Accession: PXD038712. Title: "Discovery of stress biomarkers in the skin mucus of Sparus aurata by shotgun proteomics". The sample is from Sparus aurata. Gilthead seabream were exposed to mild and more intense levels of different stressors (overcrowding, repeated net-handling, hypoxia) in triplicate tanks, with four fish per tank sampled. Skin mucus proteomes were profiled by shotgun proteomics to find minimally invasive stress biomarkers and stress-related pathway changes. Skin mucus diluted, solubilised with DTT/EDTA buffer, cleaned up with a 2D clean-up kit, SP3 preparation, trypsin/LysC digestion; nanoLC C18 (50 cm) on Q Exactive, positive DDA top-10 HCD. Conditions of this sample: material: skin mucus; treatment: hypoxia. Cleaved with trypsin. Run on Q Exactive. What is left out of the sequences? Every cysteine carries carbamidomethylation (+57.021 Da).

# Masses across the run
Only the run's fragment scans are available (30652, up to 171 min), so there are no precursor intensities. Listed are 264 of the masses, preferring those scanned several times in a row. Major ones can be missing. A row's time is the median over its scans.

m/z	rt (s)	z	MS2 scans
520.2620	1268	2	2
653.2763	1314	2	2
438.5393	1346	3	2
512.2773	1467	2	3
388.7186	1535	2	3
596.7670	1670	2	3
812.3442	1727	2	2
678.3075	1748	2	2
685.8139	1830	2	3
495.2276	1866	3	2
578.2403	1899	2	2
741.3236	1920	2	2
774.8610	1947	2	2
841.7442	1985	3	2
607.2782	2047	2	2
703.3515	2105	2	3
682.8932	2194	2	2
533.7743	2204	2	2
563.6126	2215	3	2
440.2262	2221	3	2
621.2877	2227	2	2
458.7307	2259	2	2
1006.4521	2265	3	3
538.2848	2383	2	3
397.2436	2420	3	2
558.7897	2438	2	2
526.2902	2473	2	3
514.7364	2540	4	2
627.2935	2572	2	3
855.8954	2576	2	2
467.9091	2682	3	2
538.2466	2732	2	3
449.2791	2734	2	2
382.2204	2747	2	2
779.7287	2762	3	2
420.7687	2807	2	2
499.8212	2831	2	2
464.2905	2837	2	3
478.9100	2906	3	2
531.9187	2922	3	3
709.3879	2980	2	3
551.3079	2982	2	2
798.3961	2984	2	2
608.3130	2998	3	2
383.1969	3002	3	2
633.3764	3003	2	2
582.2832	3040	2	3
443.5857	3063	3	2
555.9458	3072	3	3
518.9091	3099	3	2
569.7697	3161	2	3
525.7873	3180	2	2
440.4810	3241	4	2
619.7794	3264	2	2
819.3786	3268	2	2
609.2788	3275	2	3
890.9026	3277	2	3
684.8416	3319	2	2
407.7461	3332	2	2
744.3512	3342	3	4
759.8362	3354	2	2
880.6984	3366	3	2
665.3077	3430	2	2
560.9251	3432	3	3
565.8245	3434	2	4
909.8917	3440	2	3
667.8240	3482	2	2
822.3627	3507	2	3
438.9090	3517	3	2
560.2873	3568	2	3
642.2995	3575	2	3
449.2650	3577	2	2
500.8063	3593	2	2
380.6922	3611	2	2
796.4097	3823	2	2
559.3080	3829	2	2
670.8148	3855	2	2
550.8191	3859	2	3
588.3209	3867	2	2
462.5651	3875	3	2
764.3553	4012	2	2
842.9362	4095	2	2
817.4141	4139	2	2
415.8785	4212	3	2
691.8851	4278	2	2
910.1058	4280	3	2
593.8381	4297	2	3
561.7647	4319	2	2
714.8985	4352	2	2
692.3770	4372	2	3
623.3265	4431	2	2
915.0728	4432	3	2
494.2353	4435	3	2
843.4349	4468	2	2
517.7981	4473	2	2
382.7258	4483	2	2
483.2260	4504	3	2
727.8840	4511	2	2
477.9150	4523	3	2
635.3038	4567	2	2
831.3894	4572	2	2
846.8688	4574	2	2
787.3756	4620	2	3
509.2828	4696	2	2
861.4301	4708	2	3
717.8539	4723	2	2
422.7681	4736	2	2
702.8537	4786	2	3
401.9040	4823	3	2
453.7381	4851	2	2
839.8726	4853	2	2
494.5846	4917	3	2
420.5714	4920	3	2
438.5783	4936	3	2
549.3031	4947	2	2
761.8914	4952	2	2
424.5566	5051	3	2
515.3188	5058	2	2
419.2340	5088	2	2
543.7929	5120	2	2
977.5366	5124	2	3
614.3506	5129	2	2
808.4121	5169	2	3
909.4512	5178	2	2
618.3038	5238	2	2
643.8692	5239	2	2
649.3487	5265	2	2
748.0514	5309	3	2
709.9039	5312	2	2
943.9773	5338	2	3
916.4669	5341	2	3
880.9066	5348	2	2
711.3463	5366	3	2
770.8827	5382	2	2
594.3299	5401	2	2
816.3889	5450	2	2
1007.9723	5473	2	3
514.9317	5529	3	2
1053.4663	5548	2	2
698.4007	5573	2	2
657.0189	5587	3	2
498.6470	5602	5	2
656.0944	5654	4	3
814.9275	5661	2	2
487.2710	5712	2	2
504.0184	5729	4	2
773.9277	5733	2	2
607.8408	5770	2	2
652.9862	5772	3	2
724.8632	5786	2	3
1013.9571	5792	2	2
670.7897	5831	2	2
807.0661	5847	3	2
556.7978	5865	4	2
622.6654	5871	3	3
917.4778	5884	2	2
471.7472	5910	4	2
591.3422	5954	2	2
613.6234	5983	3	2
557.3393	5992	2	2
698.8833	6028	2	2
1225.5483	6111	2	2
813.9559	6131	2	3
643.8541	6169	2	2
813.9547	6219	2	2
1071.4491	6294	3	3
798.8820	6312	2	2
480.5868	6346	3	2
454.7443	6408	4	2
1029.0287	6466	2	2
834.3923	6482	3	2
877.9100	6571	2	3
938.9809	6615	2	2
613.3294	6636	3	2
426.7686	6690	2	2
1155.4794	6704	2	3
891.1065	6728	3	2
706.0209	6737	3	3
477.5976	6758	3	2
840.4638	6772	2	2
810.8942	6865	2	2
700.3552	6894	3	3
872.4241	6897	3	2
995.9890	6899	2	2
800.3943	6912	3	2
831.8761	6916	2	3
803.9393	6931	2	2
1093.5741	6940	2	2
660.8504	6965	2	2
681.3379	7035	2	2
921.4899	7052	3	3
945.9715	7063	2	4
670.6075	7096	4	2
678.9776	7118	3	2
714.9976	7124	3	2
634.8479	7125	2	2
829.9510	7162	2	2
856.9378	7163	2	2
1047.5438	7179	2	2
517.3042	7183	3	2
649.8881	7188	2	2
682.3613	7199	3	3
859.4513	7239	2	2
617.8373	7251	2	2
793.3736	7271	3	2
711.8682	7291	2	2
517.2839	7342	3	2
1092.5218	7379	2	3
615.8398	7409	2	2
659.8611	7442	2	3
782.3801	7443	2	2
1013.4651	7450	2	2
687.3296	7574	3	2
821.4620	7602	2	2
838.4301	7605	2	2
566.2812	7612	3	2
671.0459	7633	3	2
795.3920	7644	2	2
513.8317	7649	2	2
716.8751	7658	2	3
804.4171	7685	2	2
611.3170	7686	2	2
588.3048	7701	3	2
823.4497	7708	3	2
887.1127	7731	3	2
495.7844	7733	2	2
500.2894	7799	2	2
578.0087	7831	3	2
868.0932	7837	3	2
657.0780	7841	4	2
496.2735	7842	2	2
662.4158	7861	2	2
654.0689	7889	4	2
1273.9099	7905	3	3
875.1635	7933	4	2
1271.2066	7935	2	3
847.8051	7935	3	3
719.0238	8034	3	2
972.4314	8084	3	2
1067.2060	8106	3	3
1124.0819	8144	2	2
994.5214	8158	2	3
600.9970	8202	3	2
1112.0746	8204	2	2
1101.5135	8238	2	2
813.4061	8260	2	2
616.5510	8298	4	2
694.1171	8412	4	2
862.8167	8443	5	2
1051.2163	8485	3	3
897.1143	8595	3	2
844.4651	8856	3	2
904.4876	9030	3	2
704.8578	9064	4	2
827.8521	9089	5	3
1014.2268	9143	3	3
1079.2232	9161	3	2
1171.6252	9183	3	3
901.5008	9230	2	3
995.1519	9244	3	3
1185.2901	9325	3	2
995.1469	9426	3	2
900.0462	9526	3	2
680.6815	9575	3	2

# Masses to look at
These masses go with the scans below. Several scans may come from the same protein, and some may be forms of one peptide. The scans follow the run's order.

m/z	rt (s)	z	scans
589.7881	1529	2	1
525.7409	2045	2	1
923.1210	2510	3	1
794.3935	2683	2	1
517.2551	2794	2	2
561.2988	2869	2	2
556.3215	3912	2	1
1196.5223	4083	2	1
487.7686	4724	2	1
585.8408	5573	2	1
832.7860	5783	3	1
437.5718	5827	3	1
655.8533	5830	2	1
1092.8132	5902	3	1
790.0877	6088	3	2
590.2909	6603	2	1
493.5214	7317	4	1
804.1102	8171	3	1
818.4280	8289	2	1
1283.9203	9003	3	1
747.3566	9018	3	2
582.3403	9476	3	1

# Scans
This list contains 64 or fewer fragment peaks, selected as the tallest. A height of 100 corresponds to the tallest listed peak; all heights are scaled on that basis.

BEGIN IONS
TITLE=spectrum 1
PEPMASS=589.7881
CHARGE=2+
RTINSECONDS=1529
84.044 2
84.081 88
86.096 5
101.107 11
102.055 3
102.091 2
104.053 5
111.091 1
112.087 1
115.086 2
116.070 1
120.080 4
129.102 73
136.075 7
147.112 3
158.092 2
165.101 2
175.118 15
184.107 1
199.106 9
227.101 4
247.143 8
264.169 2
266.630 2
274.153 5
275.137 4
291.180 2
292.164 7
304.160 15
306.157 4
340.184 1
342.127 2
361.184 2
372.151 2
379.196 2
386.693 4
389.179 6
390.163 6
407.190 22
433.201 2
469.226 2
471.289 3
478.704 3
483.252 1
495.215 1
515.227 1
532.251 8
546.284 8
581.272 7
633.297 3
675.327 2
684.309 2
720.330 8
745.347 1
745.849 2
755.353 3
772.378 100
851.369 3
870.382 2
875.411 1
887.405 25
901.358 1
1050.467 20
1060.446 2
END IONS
Top hit: KYDPELEER - near certain
Source protein: Transgelin (TAGLN, A0A671X4V3)
Fragment annotation:
ion	m/z
imm E-H2O	84.044
imm K-NH3	84.081
imm L/I	86.096
a1	101.107
imm E	102.055
imm R-NH3	112.087
imm Y	136.075
y1-NH3	158.092
y1	175.118
PE-CO internal	199.106
PE internal	227.101
a2	264.169
b2-H2O	274.153
b2-NH3	275.137
b2	292.164
y2	304.160
PEL internal	340.184
DPE internal	342.127
a3	379.196
y6++	386.693
b3-H2O	389.179
b3-NH3	390.163
b3	407.190
y3	433.201
PELE internal	469.226
y4	546.284
prec-NH3++	581.272
y5	675.327
y6-NH3	755.353
y6	772.378
y7-NH3	870.382
b7	875.411
y7	887.405
y8	1050.467
Likely also present: KNDSDNSGTMSTPEMR, 3+, precursor 590.59. Ions: y2 306.157, y4 532.251, y5 633.297, y6 720.330, y7 851.369

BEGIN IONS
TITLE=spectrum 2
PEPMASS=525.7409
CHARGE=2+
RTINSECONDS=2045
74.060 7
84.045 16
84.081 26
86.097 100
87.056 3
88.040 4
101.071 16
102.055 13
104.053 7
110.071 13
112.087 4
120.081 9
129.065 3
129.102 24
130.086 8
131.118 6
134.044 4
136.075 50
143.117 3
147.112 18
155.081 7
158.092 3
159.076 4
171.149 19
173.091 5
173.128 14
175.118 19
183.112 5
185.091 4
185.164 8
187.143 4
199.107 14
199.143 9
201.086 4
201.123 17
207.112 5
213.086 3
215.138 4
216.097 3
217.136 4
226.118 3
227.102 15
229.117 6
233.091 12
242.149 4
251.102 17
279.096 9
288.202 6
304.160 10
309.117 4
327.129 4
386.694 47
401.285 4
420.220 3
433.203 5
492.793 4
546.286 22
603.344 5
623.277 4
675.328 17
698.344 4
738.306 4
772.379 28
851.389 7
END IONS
Relative to scan 1, this peptide measures about 128.09 Da lighter. Recurring here: scan 1's y1, y2, y3, y4, y5, y6 and y6++. Moved by the same mass: scan 1's b3 to 279.096 (b2 here).
Top hit: YDPELEER - near certain
Source protein: Transgelin (TAGLN, A0A671X4V3)
Fragment annotation:
ion	m/z
imm E-H2O	84.045
imm L/I	86.097
imm D	88.040
imm E	102.055
imm R-NH3	112.087
imm Y	136.075
y1-NH3	158.092
y1	175.118
DP-CO internal	185.091
PE-CO internal	199.107
DP internal	213.086
PE internal	227.102
a2	251.102
b2	279.096
y2	304.160
y6++	386.694
y3	433.203
y4	546.286
y5	675.328
y6	772.379

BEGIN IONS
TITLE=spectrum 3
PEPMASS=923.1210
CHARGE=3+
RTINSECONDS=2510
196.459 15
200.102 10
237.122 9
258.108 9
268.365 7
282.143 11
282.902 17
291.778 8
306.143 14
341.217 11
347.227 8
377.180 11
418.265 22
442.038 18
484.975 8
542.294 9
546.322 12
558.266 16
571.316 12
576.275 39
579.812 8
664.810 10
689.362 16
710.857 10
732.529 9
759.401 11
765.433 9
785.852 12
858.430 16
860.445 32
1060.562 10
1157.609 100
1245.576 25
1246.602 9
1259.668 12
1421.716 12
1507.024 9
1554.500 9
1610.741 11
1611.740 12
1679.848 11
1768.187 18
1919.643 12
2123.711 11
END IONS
Top hit: ASSATRPSSAGSGQTYTPTVTSTPTPTR - very likely
Source protein: Ensconsin (map7b, A0A671WA85)
Fragment annotation:
ion	m/z
y5	571.316
b15-H2O++	664.810
y7	759.401
y8	860.445
y10	1060.562
y11	1157.609
b14	1245.576
b26++	1246.602
y13	1421.716
b17	1610.741
b17 isotope	1611.740

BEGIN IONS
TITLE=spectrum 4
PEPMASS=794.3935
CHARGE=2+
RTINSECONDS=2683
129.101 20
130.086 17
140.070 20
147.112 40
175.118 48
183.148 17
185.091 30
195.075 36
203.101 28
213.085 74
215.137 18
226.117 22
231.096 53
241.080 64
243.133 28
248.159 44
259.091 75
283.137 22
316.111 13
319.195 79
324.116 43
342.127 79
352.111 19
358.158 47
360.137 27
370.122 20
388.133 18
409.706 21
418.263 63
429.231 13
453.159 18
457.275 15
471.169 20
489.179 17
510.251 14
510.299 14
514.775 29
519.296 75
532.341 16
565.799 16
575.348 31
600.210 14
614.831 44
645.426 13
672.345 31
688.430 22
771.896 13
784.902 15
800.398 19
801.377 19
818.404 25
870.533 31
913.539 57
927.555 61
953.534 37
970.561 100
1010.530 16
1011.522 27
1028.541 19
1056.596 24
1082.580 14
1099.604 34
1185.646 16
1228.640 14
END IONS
Top hit: ETEEEGPQLR[Deamidated]VATK - very likely
Source protein: Coronin (CORO1B, A0A671W8P9)
Fragment annotation:
ion	m/z
y1-H2O	129.101
y1-NH3	130.086
y1	147.112
a2	203.101
b2-H2O	213.085
PQ internal	226.117
b2	231.096
EE-H2O internal	241.080
y2	248.159
EE internal	259.091
GPQ internal	283.137
EEG internal	316.111
y3	319.195
b3-H2O	342.127
b3	360.137
EEE-H2O internal	370.122
EEE internal	388.133
y4	418.263
y8++	457.275
b4-H2O	471.169
b4	489.179
y5	575.348
b5-H2O	600.210
y11++	614.831
y6	688.430
y8	913.539
y9-NH3	953.534
y9	970.561
y10-NH3	1082.580
y10	1099.604
y11	1228.640

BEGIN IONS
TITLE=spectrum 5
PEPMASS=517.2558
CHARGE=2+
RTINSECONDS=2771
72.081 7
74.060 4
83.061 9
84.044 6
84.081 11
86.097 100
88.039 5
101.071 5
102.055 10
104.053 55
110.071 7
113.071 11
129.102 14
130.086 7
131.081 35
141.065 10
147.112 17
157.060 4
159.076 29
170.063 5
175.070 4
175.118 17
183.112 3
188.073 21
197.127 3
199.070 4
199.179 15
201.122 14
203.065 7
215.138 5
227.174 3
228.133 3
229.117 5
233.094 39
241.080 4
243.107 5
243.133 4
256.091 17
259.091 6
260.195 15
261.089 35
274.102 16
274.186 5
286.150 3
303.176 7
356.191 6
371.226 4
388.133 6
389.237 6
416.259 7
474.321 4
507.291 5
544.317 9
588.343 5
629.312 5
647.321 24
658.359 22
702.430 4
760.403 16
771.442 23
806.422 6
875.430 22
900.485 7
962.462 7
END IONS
Top hit: ASDLEEELK - near certain
Source protein: a variant or close relative of Tropomyosin 4b (tpm4b, A0A671YX44)
Fragment annotation:
ion	m/z
imm E-H2O	84.044
imm K-NH3	84.081
imm L/I	86.097
imm D	88.039
imm E	102.055
y1-H2O	129.102
y1-NH3	130.086
a2	131.081
b2-H2O	141.065
y1	147.112
b2	159.076
SD-CO internal	175.070
DL-CO internal	201.122
SD internal	203.065
LE-CO internal	215.138
DL internal	229.117
EE-H2O internal	241.080
LE internal	243.133
b3-H2O	256.091
EE internal	259.091
y2	260.195
b3	274.102
y3-H2O	371.226
EEE internal	388.133
y3	389.237
y5-H2O	629.312
y5	647.321
y6	760.403
y7	875.430
y8	962.462
Likely also present: MELNQLQR, 2+, precursor 516.27. Ions: y1 175.118, b2 261.089, y2 303.176, y3 416.259, y4 544.317, y5 658.359, y6 771.442, y7 900.485

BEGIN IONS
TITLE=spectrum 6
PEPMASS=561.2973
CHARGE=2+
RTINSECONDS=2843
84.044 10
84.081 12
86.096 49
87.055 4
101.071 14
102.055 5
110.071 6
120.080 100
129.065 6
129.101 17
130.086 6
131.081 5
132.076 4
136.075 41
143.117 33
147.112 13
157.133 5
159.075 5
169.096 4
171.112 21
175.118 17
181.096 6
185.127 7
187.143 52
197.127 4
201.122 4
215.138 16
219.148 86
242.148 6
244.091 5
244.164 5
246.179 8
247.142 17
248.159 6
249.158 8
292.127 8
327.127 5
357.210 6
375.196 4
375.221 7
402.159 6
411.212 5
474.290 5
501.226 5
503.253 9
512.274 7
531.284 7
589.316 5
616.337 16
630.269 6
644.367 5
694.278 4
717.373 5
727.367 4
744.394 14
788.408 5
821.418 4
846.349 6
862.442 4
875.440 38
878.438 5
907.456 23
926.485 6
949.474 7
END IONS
Top hit: FVSAQDVEVK - near certain
Source protein: Poly (ADP-ribose) polymerase family, member 12a (PARP12, A0A671YKI1)
Fragment annotation:
ion	m/z
imm E-H2O	84.044
imm K-NH3	84.081
imm Q	101.071
imm E	102.055
imm F	120.080
y1-H2O	129.101
y1-NH3	130.086
y1	147.112
a2	219.148
y2	246.179
b2	247.142
y3-H2O	357.210
y3	375.221
SAQD internal	402.159
y4	474.290
y5	589.316
y6	717.373
y7	788.408
y8	875.440

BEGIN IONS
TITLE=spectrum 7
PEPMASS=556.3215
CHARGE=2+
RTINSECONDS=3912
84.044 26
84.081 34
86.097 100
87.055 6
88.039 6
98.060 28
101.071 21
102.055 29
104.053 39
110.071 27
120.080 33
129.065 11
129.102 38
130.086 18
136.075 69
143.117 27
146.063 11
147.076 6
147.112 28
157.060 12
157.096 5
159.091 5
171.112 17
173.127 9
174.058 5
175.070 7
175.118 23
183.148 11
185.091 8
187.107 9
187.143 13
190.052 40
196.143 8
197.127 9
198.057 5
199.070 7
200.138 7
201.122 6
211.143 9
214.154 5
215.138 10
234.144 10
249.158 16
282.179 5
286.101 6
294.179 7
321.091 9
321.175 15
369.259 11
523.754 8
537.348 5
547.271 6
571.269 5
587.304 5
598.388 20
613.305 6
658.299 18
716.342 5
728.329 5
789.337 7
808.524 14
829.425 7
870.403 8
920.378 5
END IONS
Top hit: SSEPLPLAVAK - very likely
Source protein: Neurobeachin-like protein 2 (NBEAL2, A0A671WLL9)
Fragment annotation:
ion	m/z
imm E-H2O	84.044
imm K-NH3	84.081
imm L/I	86.097
imm E	102.055
y1-H2O	129.102
y1-NH3	130.086
a2	147.076
y1	147.112
b2-H2O	157.060
b2	175.070
y2-H2O	200.138
y2-NH3	201.122
PLA internal	282.179
b3-H2O	286.101
y6	598.388
y8	808.524

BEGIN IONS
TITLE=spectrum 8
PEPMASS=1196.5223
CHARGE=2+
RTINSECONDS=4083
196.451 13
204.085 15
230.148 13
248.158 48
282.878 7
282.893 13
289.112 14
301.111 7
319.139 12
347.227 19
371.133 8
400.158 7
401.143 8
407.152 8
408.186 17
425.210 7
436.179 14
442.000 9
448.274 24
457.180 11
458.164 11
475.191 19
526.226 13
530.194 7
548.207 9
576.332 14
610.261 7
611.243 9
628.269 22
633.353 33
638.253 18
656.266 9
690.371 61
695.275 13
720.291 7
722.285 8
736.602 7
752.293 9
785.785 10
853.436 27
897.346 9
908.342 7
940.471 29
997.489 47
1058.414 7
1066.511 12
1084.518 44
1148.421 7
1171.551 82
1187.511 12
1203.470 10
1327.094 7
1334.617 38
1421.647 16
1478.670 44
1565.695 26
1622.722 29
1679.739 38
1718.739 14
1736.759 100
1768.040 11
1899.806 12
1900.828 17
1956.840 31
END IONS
Top hit: no confident match

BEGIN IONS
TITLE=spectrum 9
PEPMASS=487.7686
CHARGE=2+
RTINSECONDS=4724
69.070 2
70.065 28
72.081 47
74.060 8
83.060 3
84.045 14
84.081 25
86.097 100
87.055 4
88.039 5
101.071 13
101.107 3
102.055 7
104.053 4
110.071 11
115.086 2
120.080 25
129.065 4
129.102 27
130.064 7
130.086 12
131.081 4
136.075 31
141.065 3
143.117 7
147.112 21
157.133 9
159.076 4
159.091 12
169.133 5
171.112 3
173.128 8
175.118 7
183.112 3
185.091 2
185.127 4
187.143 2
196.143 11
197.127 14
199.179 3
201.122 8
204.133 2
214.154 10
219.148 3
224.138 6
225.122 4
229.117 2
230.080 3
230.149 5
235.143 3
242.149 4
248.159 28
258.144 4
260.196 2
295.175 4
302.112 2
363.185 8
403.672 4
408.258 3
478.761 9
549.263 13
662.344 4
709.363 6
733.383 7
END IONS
Top hit: QLALWDTK - near certain
Source protein: Coronin (CORO1B, A0A671W8P9)
Fragment annotation:
ion	m/z
imm T	74.060
imm Q-NH3	84.045
imm K-NH3	84.081
imm L/I	86.097
imm D	88.039
a1	101.071
imm K	101.107
y1-H2O	129.102
y1-NH3	130.086
y1	147.112
LA-CO internal	157.133
imm W	159.091
LA internal	185.127
a2	214.154
b2-H2O	224.138
b2-NH3	225.122
y2-H2O	230.149
b2	242.149
y2	248.159
b3-H2O	295.175
WD internal	302.112
y3	363.185
b4-H2O	408.258
prec-H2O++	478.761
y4	549.263
y5	662.344
b6-H2O	709.363
y6	733.383

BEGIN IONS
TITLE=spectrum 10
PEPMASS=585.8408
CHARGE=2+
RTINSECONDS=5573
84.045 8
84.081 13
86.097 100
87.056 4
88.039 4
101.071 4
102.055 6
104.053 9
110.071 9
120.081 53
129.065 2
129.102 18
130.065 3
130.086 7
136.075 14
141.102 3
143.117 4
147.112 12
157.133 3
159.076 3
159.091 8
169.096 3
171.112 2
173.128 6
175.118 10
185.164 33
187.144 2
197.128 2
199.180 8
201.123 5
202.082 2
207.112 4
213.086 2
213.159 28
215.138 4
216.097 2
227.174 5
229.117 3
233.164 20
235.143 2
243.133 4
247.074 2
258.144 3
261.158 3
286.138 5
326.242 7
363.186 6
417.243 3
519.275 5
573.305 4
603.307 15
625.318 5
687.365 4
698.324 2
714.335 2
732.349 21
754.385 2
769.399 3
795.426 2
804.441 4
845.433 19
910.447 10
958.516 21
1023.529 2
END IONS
Top hit: LVILEGELER - near certain
Source protein: Tropomyosin 4b (tpm4b, A0A671YX44)
Fragment annotation:
ion	m/z
imm E-H2O	84.045
imm L/I	86.097
imm E	102.055
y1	175.118
a2	185.164
IL-CO internal	199.180
b2	213.159
LE-CO internal	215.138
IL internal	227.174
LE internal	243.133
b3	326.242
y3	417.243
y5	603.307
y6-H2O	714.335
y6	732.349
y7	845.433
y8	958.516

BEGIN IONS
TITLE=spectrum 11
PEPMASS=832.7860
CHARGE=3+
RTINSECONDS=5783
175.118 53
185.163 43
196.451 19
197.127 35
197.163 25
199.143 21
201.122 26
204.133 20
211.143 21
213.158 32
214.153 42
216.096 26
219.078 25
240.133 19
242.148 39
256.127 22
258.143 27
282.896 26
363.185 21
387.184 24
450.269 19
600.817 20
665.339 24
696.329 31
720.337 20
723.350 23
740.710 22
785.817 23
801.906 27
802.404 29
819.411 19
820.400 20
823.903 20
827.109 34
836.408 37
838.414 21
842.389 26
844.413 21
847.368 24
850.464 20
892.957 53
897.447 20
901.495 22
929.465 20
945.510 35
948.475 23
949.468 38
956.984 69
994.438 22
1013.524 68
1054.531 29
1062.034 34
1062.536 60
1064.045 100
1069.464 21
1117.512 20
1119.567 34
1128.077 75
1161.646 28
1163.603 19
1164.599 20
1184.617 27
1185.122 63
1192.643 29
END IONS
Top hit: KIQTLQLQVDEAEERELAVQR - near certain
Source protein: Tropomyosin 4b (tpm4b, A0A671YX44)
Fragment annotation:
ion	m/z
y1	175.118
y10++	600.817
y11++	665.339
prec-NH3+++	827.109
y14++	836.408
y15++	892.957
y16-NH3++	948.475
y16++	956.984
y17++	1013.524
y18++	1064.045
y19-NH3++	1119.567
y19++	1128.077
y20++	1184.617
y20++ isotope	1185.122

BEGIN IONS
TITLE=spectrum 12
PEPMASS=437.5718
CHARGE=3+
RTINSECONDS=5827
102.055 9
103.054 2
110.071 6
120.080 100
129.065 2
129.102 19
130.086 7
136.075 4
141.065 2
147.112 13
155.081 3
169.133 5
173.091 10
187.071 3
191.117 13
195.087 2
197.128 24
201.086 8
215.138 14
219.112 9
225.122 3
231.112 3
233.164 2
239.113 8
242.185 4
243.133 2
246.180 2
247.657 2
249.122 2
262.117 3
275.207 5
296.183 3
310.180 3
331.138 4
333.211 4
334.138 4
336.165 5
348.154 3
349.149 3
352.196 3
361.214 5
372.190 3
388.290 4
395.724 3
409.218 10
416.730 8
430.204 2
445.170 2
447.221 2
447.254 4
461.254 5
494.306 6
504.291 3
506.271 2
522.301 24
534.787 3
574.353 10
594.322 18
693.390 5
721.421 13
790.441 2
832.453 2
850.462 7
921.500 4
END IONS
Top hit: ELFAEFGELKK - near certain
Source protein: RRM domain-containing protein (LOC115591047, A0A671TNQ9)
Fragment annotation:
ion	m/z
a1	102.055
imm F	120.080
y1-H2O	129.102
y1-NH3	130.086
y1	147.112
AE-CO internal	173.091
GE internal	187.071
FA-CO internal	191.117
AE internal	201.086
a2	215.138
FA internal	219.112
b2-H2O	225.122
LK internal	242.185
b2	243.133
y2	275.207
EFG internal	334.138
FAE internal	348.154
y6++	361.214
b3-H2O	372.190
y3	388.290
y7-H2O++	416.730
FGEL internal	447.221
y8++	461.254
y9++	534.787
y5	574.353
y6	721.421
y7-H2O	832.453
y7	850.462
y8	921.500
Likely also present: THLGLPVFNSVK, 3+, precursor 437.92. Ions: b2 239.113, y2 246.180, y3 333.211, b3 352.196, b4 409.218, y4 447.254, b5 522.301, y5 594.322, y6 693.390, y7 790.441

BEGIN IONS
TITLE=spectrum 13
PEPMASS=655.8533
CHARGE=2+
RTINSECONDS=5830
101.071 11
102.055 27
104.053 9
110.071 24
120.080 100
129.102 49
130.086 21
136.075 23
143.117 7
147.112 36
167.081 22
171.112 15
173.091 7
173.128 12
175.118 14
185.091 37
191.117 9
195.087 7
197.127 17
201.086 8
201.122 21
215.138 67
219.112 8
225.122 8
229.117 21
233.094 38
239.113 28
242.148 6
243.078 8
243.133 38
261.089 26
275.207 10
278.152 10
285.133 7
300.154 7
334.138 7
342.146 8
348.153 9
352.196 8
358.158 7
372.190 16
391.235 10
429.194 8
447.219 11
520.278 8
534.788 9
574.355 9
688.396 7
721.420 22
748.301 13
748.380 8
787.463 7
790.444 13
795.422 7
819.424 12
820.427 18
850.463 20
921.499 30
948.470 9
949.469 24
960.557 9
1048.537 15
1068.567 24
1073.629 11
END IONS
The same neutral mass as scan 12, at another charge and at about the same time. Shared peaks include that scan's b2, y1, y2, y5, y6, y7, y8 and y9++.
Top hit: ELFAEFGELKK - near certain
Source protein: RRM domain-containing protein (LOC115591047, A0A671TNQ9)
Fragment annotation:
ion	m/z
a1	102.055
imm F	120.080
y1-H2O	129.102
y1-NH3	130.086
y1	147.112
a2	215.138
b2-H2O	225.122
b2	243.133
y2	275.207
GEL internal	300.154
EFG internal	334.138
FAE internal	348.153
b3-H2O	372.190
FGEL internal	447.219
y9++	534.788
y5	574.355
y6	721.420
y7	850.463
y8	921.499
y9	1068.567
Likely also present: EMVEADIELMK, 2+, precursor 654.31. Ions: b2 261.089, y2 278.152, y3 391.235, y4 520.278, y7 819.424, y8 948.470

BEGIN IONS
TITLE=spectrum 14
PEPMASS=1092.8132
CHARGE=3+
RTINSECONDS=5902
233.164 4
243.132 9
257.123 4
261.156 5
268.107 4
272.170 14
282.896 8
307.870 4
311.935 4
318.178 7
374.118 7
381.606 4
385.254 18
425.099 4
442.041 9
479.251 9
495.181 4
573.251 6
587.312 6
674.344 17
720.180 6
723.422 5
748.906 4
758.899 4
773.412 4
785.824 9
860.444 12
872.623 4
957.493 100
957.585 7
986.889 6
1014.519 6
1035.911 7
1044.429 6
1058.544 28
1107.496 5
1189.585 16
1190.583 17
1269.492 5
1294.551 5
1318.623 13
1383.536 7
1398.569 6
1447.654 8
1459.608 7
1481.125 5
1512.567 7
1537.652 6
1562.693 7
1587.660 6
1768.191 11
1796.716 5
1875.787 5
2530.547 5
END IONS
Top hit: GFLEDQDATDHTQQQDEEMTPSVSSDIPR - very likely
Source protein: Exonuclease 3'-5' domain containing 3 (exd3, A0A671WCT5)
Fragment annotation:
ion	m/z
LE internal	243.132
QQ internal	257.123
y2	272.170
b3	318.178
DEE internal	374.118
y3	385.254
y9++	479.251
PSVSSD internal	573.251
y5	587.312
y6	674.344
y7	773.412
y8	860.444
y9	957.493
b18-NH3++	1035.911
b18++	1044.429
y10	1058.544
y11	1189.585
y11 isotope	1190.583
y12	1318.623
y13	1447.654
y14	1562.693

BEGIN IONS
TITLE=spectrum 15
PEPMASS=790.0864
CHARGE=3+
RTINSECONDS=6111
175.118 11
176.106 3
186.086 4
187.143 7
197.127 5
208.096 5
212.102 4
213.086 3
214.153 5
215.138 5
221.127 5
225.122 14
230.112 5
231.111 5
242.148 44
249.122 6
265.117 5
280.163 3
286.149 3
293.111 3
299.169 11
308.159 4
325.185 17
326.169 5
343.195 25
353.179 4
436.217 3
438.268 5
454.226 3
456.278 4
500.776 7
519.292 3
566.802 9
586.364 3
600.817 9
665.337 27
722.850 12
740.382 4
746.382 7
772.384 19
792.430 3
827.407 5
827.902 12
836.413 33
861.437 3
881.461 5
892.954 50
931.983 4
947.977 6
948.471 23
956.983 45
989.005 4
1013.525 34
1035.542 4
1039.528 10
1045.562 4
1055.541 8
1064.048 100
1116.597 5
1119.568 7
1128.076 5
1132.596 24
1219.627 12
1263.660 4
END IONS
Against scan 11, the neutral mass is about 128.10 Da lighter. Shared peaks include scan 11's y10++, y11++, y14++, y15++, y16++, y17++, y18++ and y19++.
Top hit: IQTLQLQVDEAEERELAVQR - near certain
Source protein: Tropomyosin 4b (tpm4b, A0A671YX44)
Fragment annotation:
ion	m/z
y1	175.118
TL-CO internal	187.143
TL-H2O internal	197.127
QT-H2O internal	212.102
a2	214.153
TL internal	215.138
b2-NH3	225.122
QT internal	230.112
b2	242.148
y2-NH3	286.149
AVQ internal	299.169
b3-H2O	325.185
b3-NH3	326.169
b3	343.195
b4-H2O	438.268
b4	456.278
y8++	500.776
y5	586.364
y10++	600.817
y11++	665.337
y12++	722.850
y13++	772.384
y14-H2O++	827.407
y14-NH3++	827.902
y14++	836.413
y15++	892.954
y16-H2O++	947.977
y16++	956.983
y17++	1013.525
y18-NH3++	1055.541
y18++	1064.048
y19-NH3++	1119.568
y19++	1128.076
Likely also present: FTISPSTTQVAGIMK, 2+, precursor 790.92. Ions: b2 249.122, y5 519.292, y10 1035.542, y11 1132.596, y12 1219.627

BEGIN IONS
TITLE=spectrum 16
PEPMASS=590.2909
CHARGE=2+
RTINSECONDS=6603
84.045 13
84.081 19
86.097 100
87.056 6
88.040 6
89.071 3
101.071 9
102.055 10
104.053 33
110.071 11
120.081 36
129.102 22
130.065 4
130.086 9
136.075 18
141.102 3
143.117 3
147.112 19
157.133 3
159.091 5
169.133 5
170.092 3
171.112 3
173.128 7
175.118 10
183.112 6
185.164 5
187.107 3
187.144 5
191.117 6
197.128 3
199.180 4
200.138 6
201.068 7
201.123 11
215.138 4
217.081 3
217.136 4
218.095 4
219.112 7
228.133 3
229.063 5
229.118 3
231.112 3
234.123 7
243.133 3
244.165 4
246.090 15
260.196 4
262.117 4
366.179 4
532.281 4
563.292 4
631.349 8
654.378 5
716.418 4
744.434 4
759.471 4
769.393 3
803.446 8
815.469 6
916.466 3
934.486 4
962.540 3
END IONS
Top hit: MNMSLDDIIK - near certain
Source protein: RRM domain-containing protein (LOC115591047, A0A671TNQ9)
Fragment annotation:
ion	m/z
imm K-NH3	84.081
imm L/I	86.097
imm N	87.056
imm D	88.040
imm M	104.053
y1-H2O	129.102
y1-NH3	130.086
y1	147.112
a2	218.095
b2-NH3	229.063
b2	246.090
y2	260.196
y6	716.418
y7	803.446
y8	934.486

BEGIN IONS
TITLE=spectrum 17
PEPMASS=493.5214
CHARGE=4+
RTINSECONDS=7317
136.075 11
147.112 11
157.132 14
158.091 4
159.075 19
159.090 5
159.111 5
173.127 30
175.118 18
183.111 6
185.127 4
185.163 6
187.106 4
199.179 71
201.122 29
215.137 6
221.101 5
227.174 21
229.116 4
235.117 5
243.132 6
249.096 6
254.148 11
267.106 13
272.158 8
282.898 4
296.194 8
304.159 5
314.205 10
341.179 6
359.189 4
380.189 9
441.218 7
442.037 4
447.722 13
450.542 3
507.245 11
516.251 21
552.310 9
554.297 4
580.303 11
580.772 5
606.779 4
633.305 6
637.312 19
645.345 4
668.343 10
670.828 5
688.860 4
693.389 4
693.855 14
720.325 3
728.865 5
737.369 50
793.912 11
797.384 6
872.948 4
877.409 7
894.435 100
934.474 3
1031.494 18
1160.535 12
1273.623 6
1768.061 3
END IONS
Top hit: LLSAISILEHPENLHER - near certain
Source protein: Diaphanous related formin 1 (DIAPH1, A0A671UCZ0)
Fragment annotation:
ion	m/z
AI-CO internal	157.132
y1-NH3	158.091
SA internal	159.075
LS-CO internal	173.127
y1	175.118
LS-H2O internal	183.111
AI internal	185.127
a2	199.179
LS internal	201.122
LE-CO internal	215.137
b2	227.174
HP internal	235.117
LE internal	243.132
EH-H2O internal	249.096
LSA-H2O internal	254.148
EH internal	267.106
LSA internal	272.158
b3-H2O	296.194
y2	304.159
b3	314.205
SAIS internal	359.189
LEH internal	380.189
y3	441.218
y7++	447.722
y8-H2O++	507.245
y8++	516.251
y4	554.297
y9++	580.772
y10++	637.312
y5	668.343
y11++	693.855
PENLHE internal	720.325
y12++	737.369
y13++	793.912
y6	797.384
y15++	872.948
y7-NH3	877.409
y7	894.435
y8	1031.494
y9	1160.535
y10	1273.623

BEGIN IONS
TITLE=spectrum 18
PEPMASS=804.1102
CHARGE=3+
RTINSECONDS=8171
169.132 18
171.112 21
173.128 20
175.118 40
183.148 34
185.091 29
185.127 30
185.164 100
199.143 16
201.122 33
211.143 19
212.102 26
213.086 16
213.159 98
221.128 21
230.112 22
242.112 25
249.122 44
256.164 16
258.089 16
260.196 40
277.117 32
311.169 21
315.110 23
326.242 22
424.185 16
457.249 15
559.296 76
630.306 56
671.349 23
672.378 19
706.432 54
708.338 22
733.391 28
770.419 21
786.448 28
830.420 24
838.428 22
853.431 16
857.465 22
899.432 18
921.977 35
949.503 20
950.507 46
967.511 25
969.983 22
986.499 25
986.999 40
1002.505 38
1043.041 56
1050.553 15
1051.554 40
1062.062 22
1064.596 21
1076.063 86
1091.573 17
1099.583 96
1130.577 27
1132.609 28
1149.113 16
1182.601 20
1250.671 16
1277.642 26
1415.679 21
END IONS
Top hit: LVILEGELERAEERAEIAELK - very likely
Source protein: Tropomyosin 4b (tpm4b, A0A671YX44)
Fragment annotation:
ion	m/z
a2	185.164
b2	213.159
y2	260.196
b3	326.242
y19+++	733.391
y16++	921.977
b17-NH3++	967.511
y17++	986.499
y17++ isotope	986.999
y18++	1043.041
b19++	1076.063
y19++	1099.583
b20++	1132.609
y20++	1149.113

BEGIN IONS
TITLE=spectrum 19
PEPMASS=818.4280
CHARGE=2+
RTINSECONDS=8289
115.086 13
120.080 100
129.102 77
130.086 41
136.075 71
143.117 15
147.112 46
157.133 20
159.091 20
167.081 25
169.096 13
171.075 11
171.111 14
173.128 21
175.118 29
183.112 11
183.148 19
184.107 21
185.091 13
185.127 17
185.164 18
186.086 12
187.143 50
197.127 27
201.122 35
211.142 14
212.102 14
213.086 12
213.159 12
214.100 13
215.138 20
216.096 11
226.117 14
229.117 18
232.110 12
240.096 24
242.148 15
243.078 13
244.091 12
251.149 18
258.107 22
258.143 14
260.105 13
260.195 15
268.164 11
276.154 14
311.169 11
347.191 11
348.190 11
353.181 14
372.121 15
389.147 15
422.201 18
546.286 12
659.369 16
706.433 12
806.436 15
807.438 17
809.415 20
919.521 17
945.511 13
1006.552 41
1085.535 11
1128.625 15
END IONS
Top hit: QMEQISLFLQAAEK - near certain
Source protein: Transgelin (TAGLN, A0A671X4V3)
Fragment annotation:
ion	m/z
imm F	120.080
y1-H2O	129.102
y1-NH3	130.086
y1	147.112
a2	232.110
b2-NH3	243.078
y2-H2O	258.143
b2	260.105
y2	276.154
y3	347.191
SLF internal	348.190
b3-NH3	372.121
b3	389.147
y5	546.286
y6	659.369
y7	806.436
prec-H2O++	809.415
y8	919.521
y9	1006.552

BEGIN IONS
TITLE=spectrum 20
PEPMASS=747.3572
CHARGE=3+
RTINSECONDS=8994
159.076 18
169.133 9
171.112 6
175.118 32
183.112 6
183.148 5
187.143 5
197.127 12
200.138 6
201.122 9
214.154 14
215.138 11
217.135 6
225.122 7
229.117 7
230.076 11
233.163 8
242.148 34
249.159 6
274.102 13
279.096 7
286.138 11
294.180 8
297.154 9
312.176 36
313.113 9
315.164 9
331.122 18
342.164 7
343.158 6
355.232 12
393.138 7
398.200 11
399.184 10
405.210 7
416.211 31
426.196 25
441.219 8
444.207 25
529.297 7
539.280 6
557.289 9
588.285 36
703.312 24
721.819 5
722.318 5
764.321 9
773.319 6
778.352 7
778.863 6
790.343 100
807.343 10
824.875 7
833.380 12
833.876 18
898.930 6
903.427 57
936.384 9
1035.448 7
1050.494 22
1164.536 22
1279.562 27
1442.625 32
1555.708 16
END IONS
Top hit: TGDGLIQLYDNFLSDFEHR - near certain
Source protein: 26S proteasome non-ATPase regulatory subunit 13 (PSMD13, A0A671WLZ0)
Fragment annotation:
ion	m/z
b2	159.076
GL internal	171.112
y1	175.118
LS-H2O internal	183.112
LS internal	201.122
IQ-CO internal	214.154
DN internal	230.076
IQ internal	242.148
b3	274.102
YD internal	279.096
DGL internal	286.138
y2	312.176
b4-H2O	313.113
b4	331.122
y5-H2O++	343.158
LIQ internal	355.232
YDN internal	393.138
QLY internal	405.210
a5	416.211
b5-H2O	426.196
y3	441.219
b5	444.207
a6	529.297
b6-H2O	539.280
b6	557.289
y4	588.285
y5	703.312
y11++	721.819
y11++ isotope	722.318
y6-NH3	773.319
y12++	778.352
y6	790.343
y13-H2O++	833.380
y13-NH3++	833.876
y14++	898.930
y7	903.427
y8	1050.494
y9	1164.536
y10	1279.562
y11	1442.625
y12	1555.708

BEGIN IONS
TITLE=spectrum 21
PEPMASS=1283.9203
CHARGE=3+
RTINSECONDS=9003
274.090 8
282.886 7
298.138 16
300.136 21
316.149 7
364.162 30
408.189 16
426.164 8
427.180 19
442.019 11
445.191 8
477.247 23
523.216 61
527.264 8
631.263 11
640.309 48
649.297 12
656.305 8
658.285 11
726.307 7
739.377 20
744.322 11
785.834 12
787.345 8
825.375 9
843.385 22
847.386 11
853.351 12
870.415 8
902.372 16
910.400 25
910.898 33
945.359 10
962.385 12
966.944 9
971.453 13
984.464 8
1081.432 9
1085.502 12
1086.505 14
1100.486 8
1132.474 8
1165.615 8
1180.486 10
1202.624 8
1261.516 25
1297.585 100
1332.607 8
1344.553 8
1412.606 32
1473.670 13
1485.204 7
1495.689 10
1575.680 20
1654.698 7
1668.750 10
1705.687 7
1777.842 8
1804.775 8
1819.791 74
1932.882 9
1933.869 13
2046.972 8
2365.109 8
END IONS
Top hit: DLSEPMAVQEMDTSNGVLLPFYDPDTNMVYLCGK - near certain
Source protein: Coronin (CORO1B, A0A671W8P9)
Fragment annotation:
ion	m/z
b3-H2O	298.138
PMA internal	300.136
b3	316.149
y3	364.162
PFY internal	408.189
FYD internal	426.164
b4-H2O	427.180
b4	445.191
y4	477.247
PFYD internal	523.216
PMAVQ internal	527.264
y5	640.309
y11++	649.297
PMAVQE internal	656.305
PDTNMV internal	658.285
b7-H2O	726.307
y6	739.377
b7	744.322
b8-H2O	825.375
b8	843.385
y14-NH3++	853.351
y7	870.415
y15++	910.400
y15++ isotope	910.898
y16++	966.944
b9	971.453
y8	984.464
y9	1085.502
y9 isotope	1086.505
b10	1100.486
y11	1297.585
y12	1412.606
y13	1575.680
b16	1705.687
b17	1804.775
y15	1819.791
y16	1932.882
y16 isotope	1933.869

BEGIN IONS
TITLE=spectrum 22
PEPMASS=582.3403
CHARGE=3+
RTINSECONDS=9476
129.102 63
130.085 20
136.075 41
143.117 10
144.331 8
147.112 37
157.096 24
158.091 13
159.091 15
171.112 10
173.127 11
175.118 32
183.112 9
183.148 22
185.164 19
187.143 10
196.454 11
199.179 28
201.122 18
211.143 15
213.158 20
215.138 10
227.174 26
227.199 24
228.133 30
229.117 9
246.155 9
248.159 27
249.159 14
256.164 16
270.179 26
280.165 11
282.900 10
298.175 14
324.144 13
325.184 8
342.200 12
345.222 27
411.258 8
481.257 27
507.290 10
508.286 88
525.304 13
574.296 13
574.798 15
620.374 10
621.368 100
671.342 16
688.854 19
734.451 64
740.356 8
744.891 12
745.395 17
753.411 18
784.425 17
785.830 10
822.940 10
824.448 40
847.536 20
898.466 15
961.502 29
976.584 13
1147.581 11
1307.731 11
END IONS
Top hit: INPLSLM[Oxidation]EIILFVAR - near certain
Source protein: 26S proteasome non-ATPase regulatory subunit 13 (PSMD13, A0A671WLZ0)
Fragment annotation:
ion	m/z
y1-NH3	158.091
y1	175.118
b2	228.133
y2	246.155
PLS-H2O internal	280.165
PLS internal	298.175
b3	325.184
y3	345.222
PLSL internal	411.258
b5-H2O	507.290
b5	525.304
b6-H2O	620.374
y11	1307.731

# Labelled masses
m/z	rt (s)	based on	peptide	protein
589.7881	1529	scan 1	KYDPELEER	TAGLN
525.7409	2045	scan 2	YDPELEER	TAGLN
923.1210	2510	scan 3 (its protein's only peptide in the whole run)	ASSATRPSSAGSGQTYTPTVTSTPTPTR	map7b (rests on one peptide)
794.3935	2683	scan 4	ETEEEGPQLR[Deamidated]VATK	CORO1B
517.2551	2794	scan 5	ASDLEEELK	a variant or close relative of tpm4b
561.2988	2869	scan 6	FVSAQDVEVK	PARP12
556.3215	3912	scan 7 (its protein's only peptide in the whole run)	SSEPLPLAVAK	NBEAL2 (rests on one peptide)
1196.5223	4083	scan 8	unassigned	-
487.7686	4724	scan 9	QLALWDTK	CORO1B
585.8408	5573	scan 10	LVILEGELER	tpm4b
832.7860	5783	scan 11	KIQTLQLQVDEAEERELAVQR	tpm4b
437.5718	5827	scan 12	ELFAEFGELKK	RRM domain-containing protein (A0A671TNQ9)
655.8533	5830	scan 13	ELFAEFGELKK	RRM domain-containing protein (A0A671TNQ9)
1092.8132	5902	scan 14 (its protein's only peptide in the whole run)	GFLEDQDATDHTQQQDEEMTPSVSSDIPR	exd3 (rests on one peptide)
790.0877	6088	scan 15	IQTLQLQVDEAEERELAVQR	tpm4b
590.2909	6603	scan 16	MNMSLDDIIK	RRM domain-containing protein (A0A671TNQ9)
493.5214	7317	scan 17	LLSAISILEHPENLHER	DIAPH1
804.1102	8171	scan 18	LVILEGELERAEERAEIAELK	tpm4b
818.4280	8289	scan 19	QMEQISLFLQAAEK	TAGLN
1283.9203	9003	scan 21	DLSEPMAVQEMDTSNGVLLPFYDPDTNMVYLCGK	CORO1B
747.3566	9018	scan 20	TGDGLIQLYDNFLSDFEHR	PSMD13
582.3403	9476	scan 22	INPLSLM[Oxidation]EIILFVAR	PSMD13

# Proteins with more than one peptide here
- Scans 1, 2 and 19: 3 peptides of Transgelin (TAGLN, A0A671X4V3). These scans cover residues 31-39 and 98-111 of its 212 residues.
- Scans 4, 9 and 21: 3 peptides of Coronin (CORO1B, A0A671W8P9). These scans cover residues 247-288 and 439-452 of its 504 residues.
- Scans 5, 10, 11, 15 and 18: 5 peptides of Tropomyosin 4b (tpm4b, A0A671YX44) or of its close relatives.
- Scans 12, 13 and 16: 2 peptides of RRM domain-containing protein (LOC115591047, A0A671TNQ9). These scans cover residues 6-15 and 119-129 of its 264 residues.
- Scans 20 and 22: 2 peptides of 26S proteasome non-ATPase regulatory subunit 13 (PSMD13, A0A671WLZ0). These scans cover residues 70-103 of its 394 residues.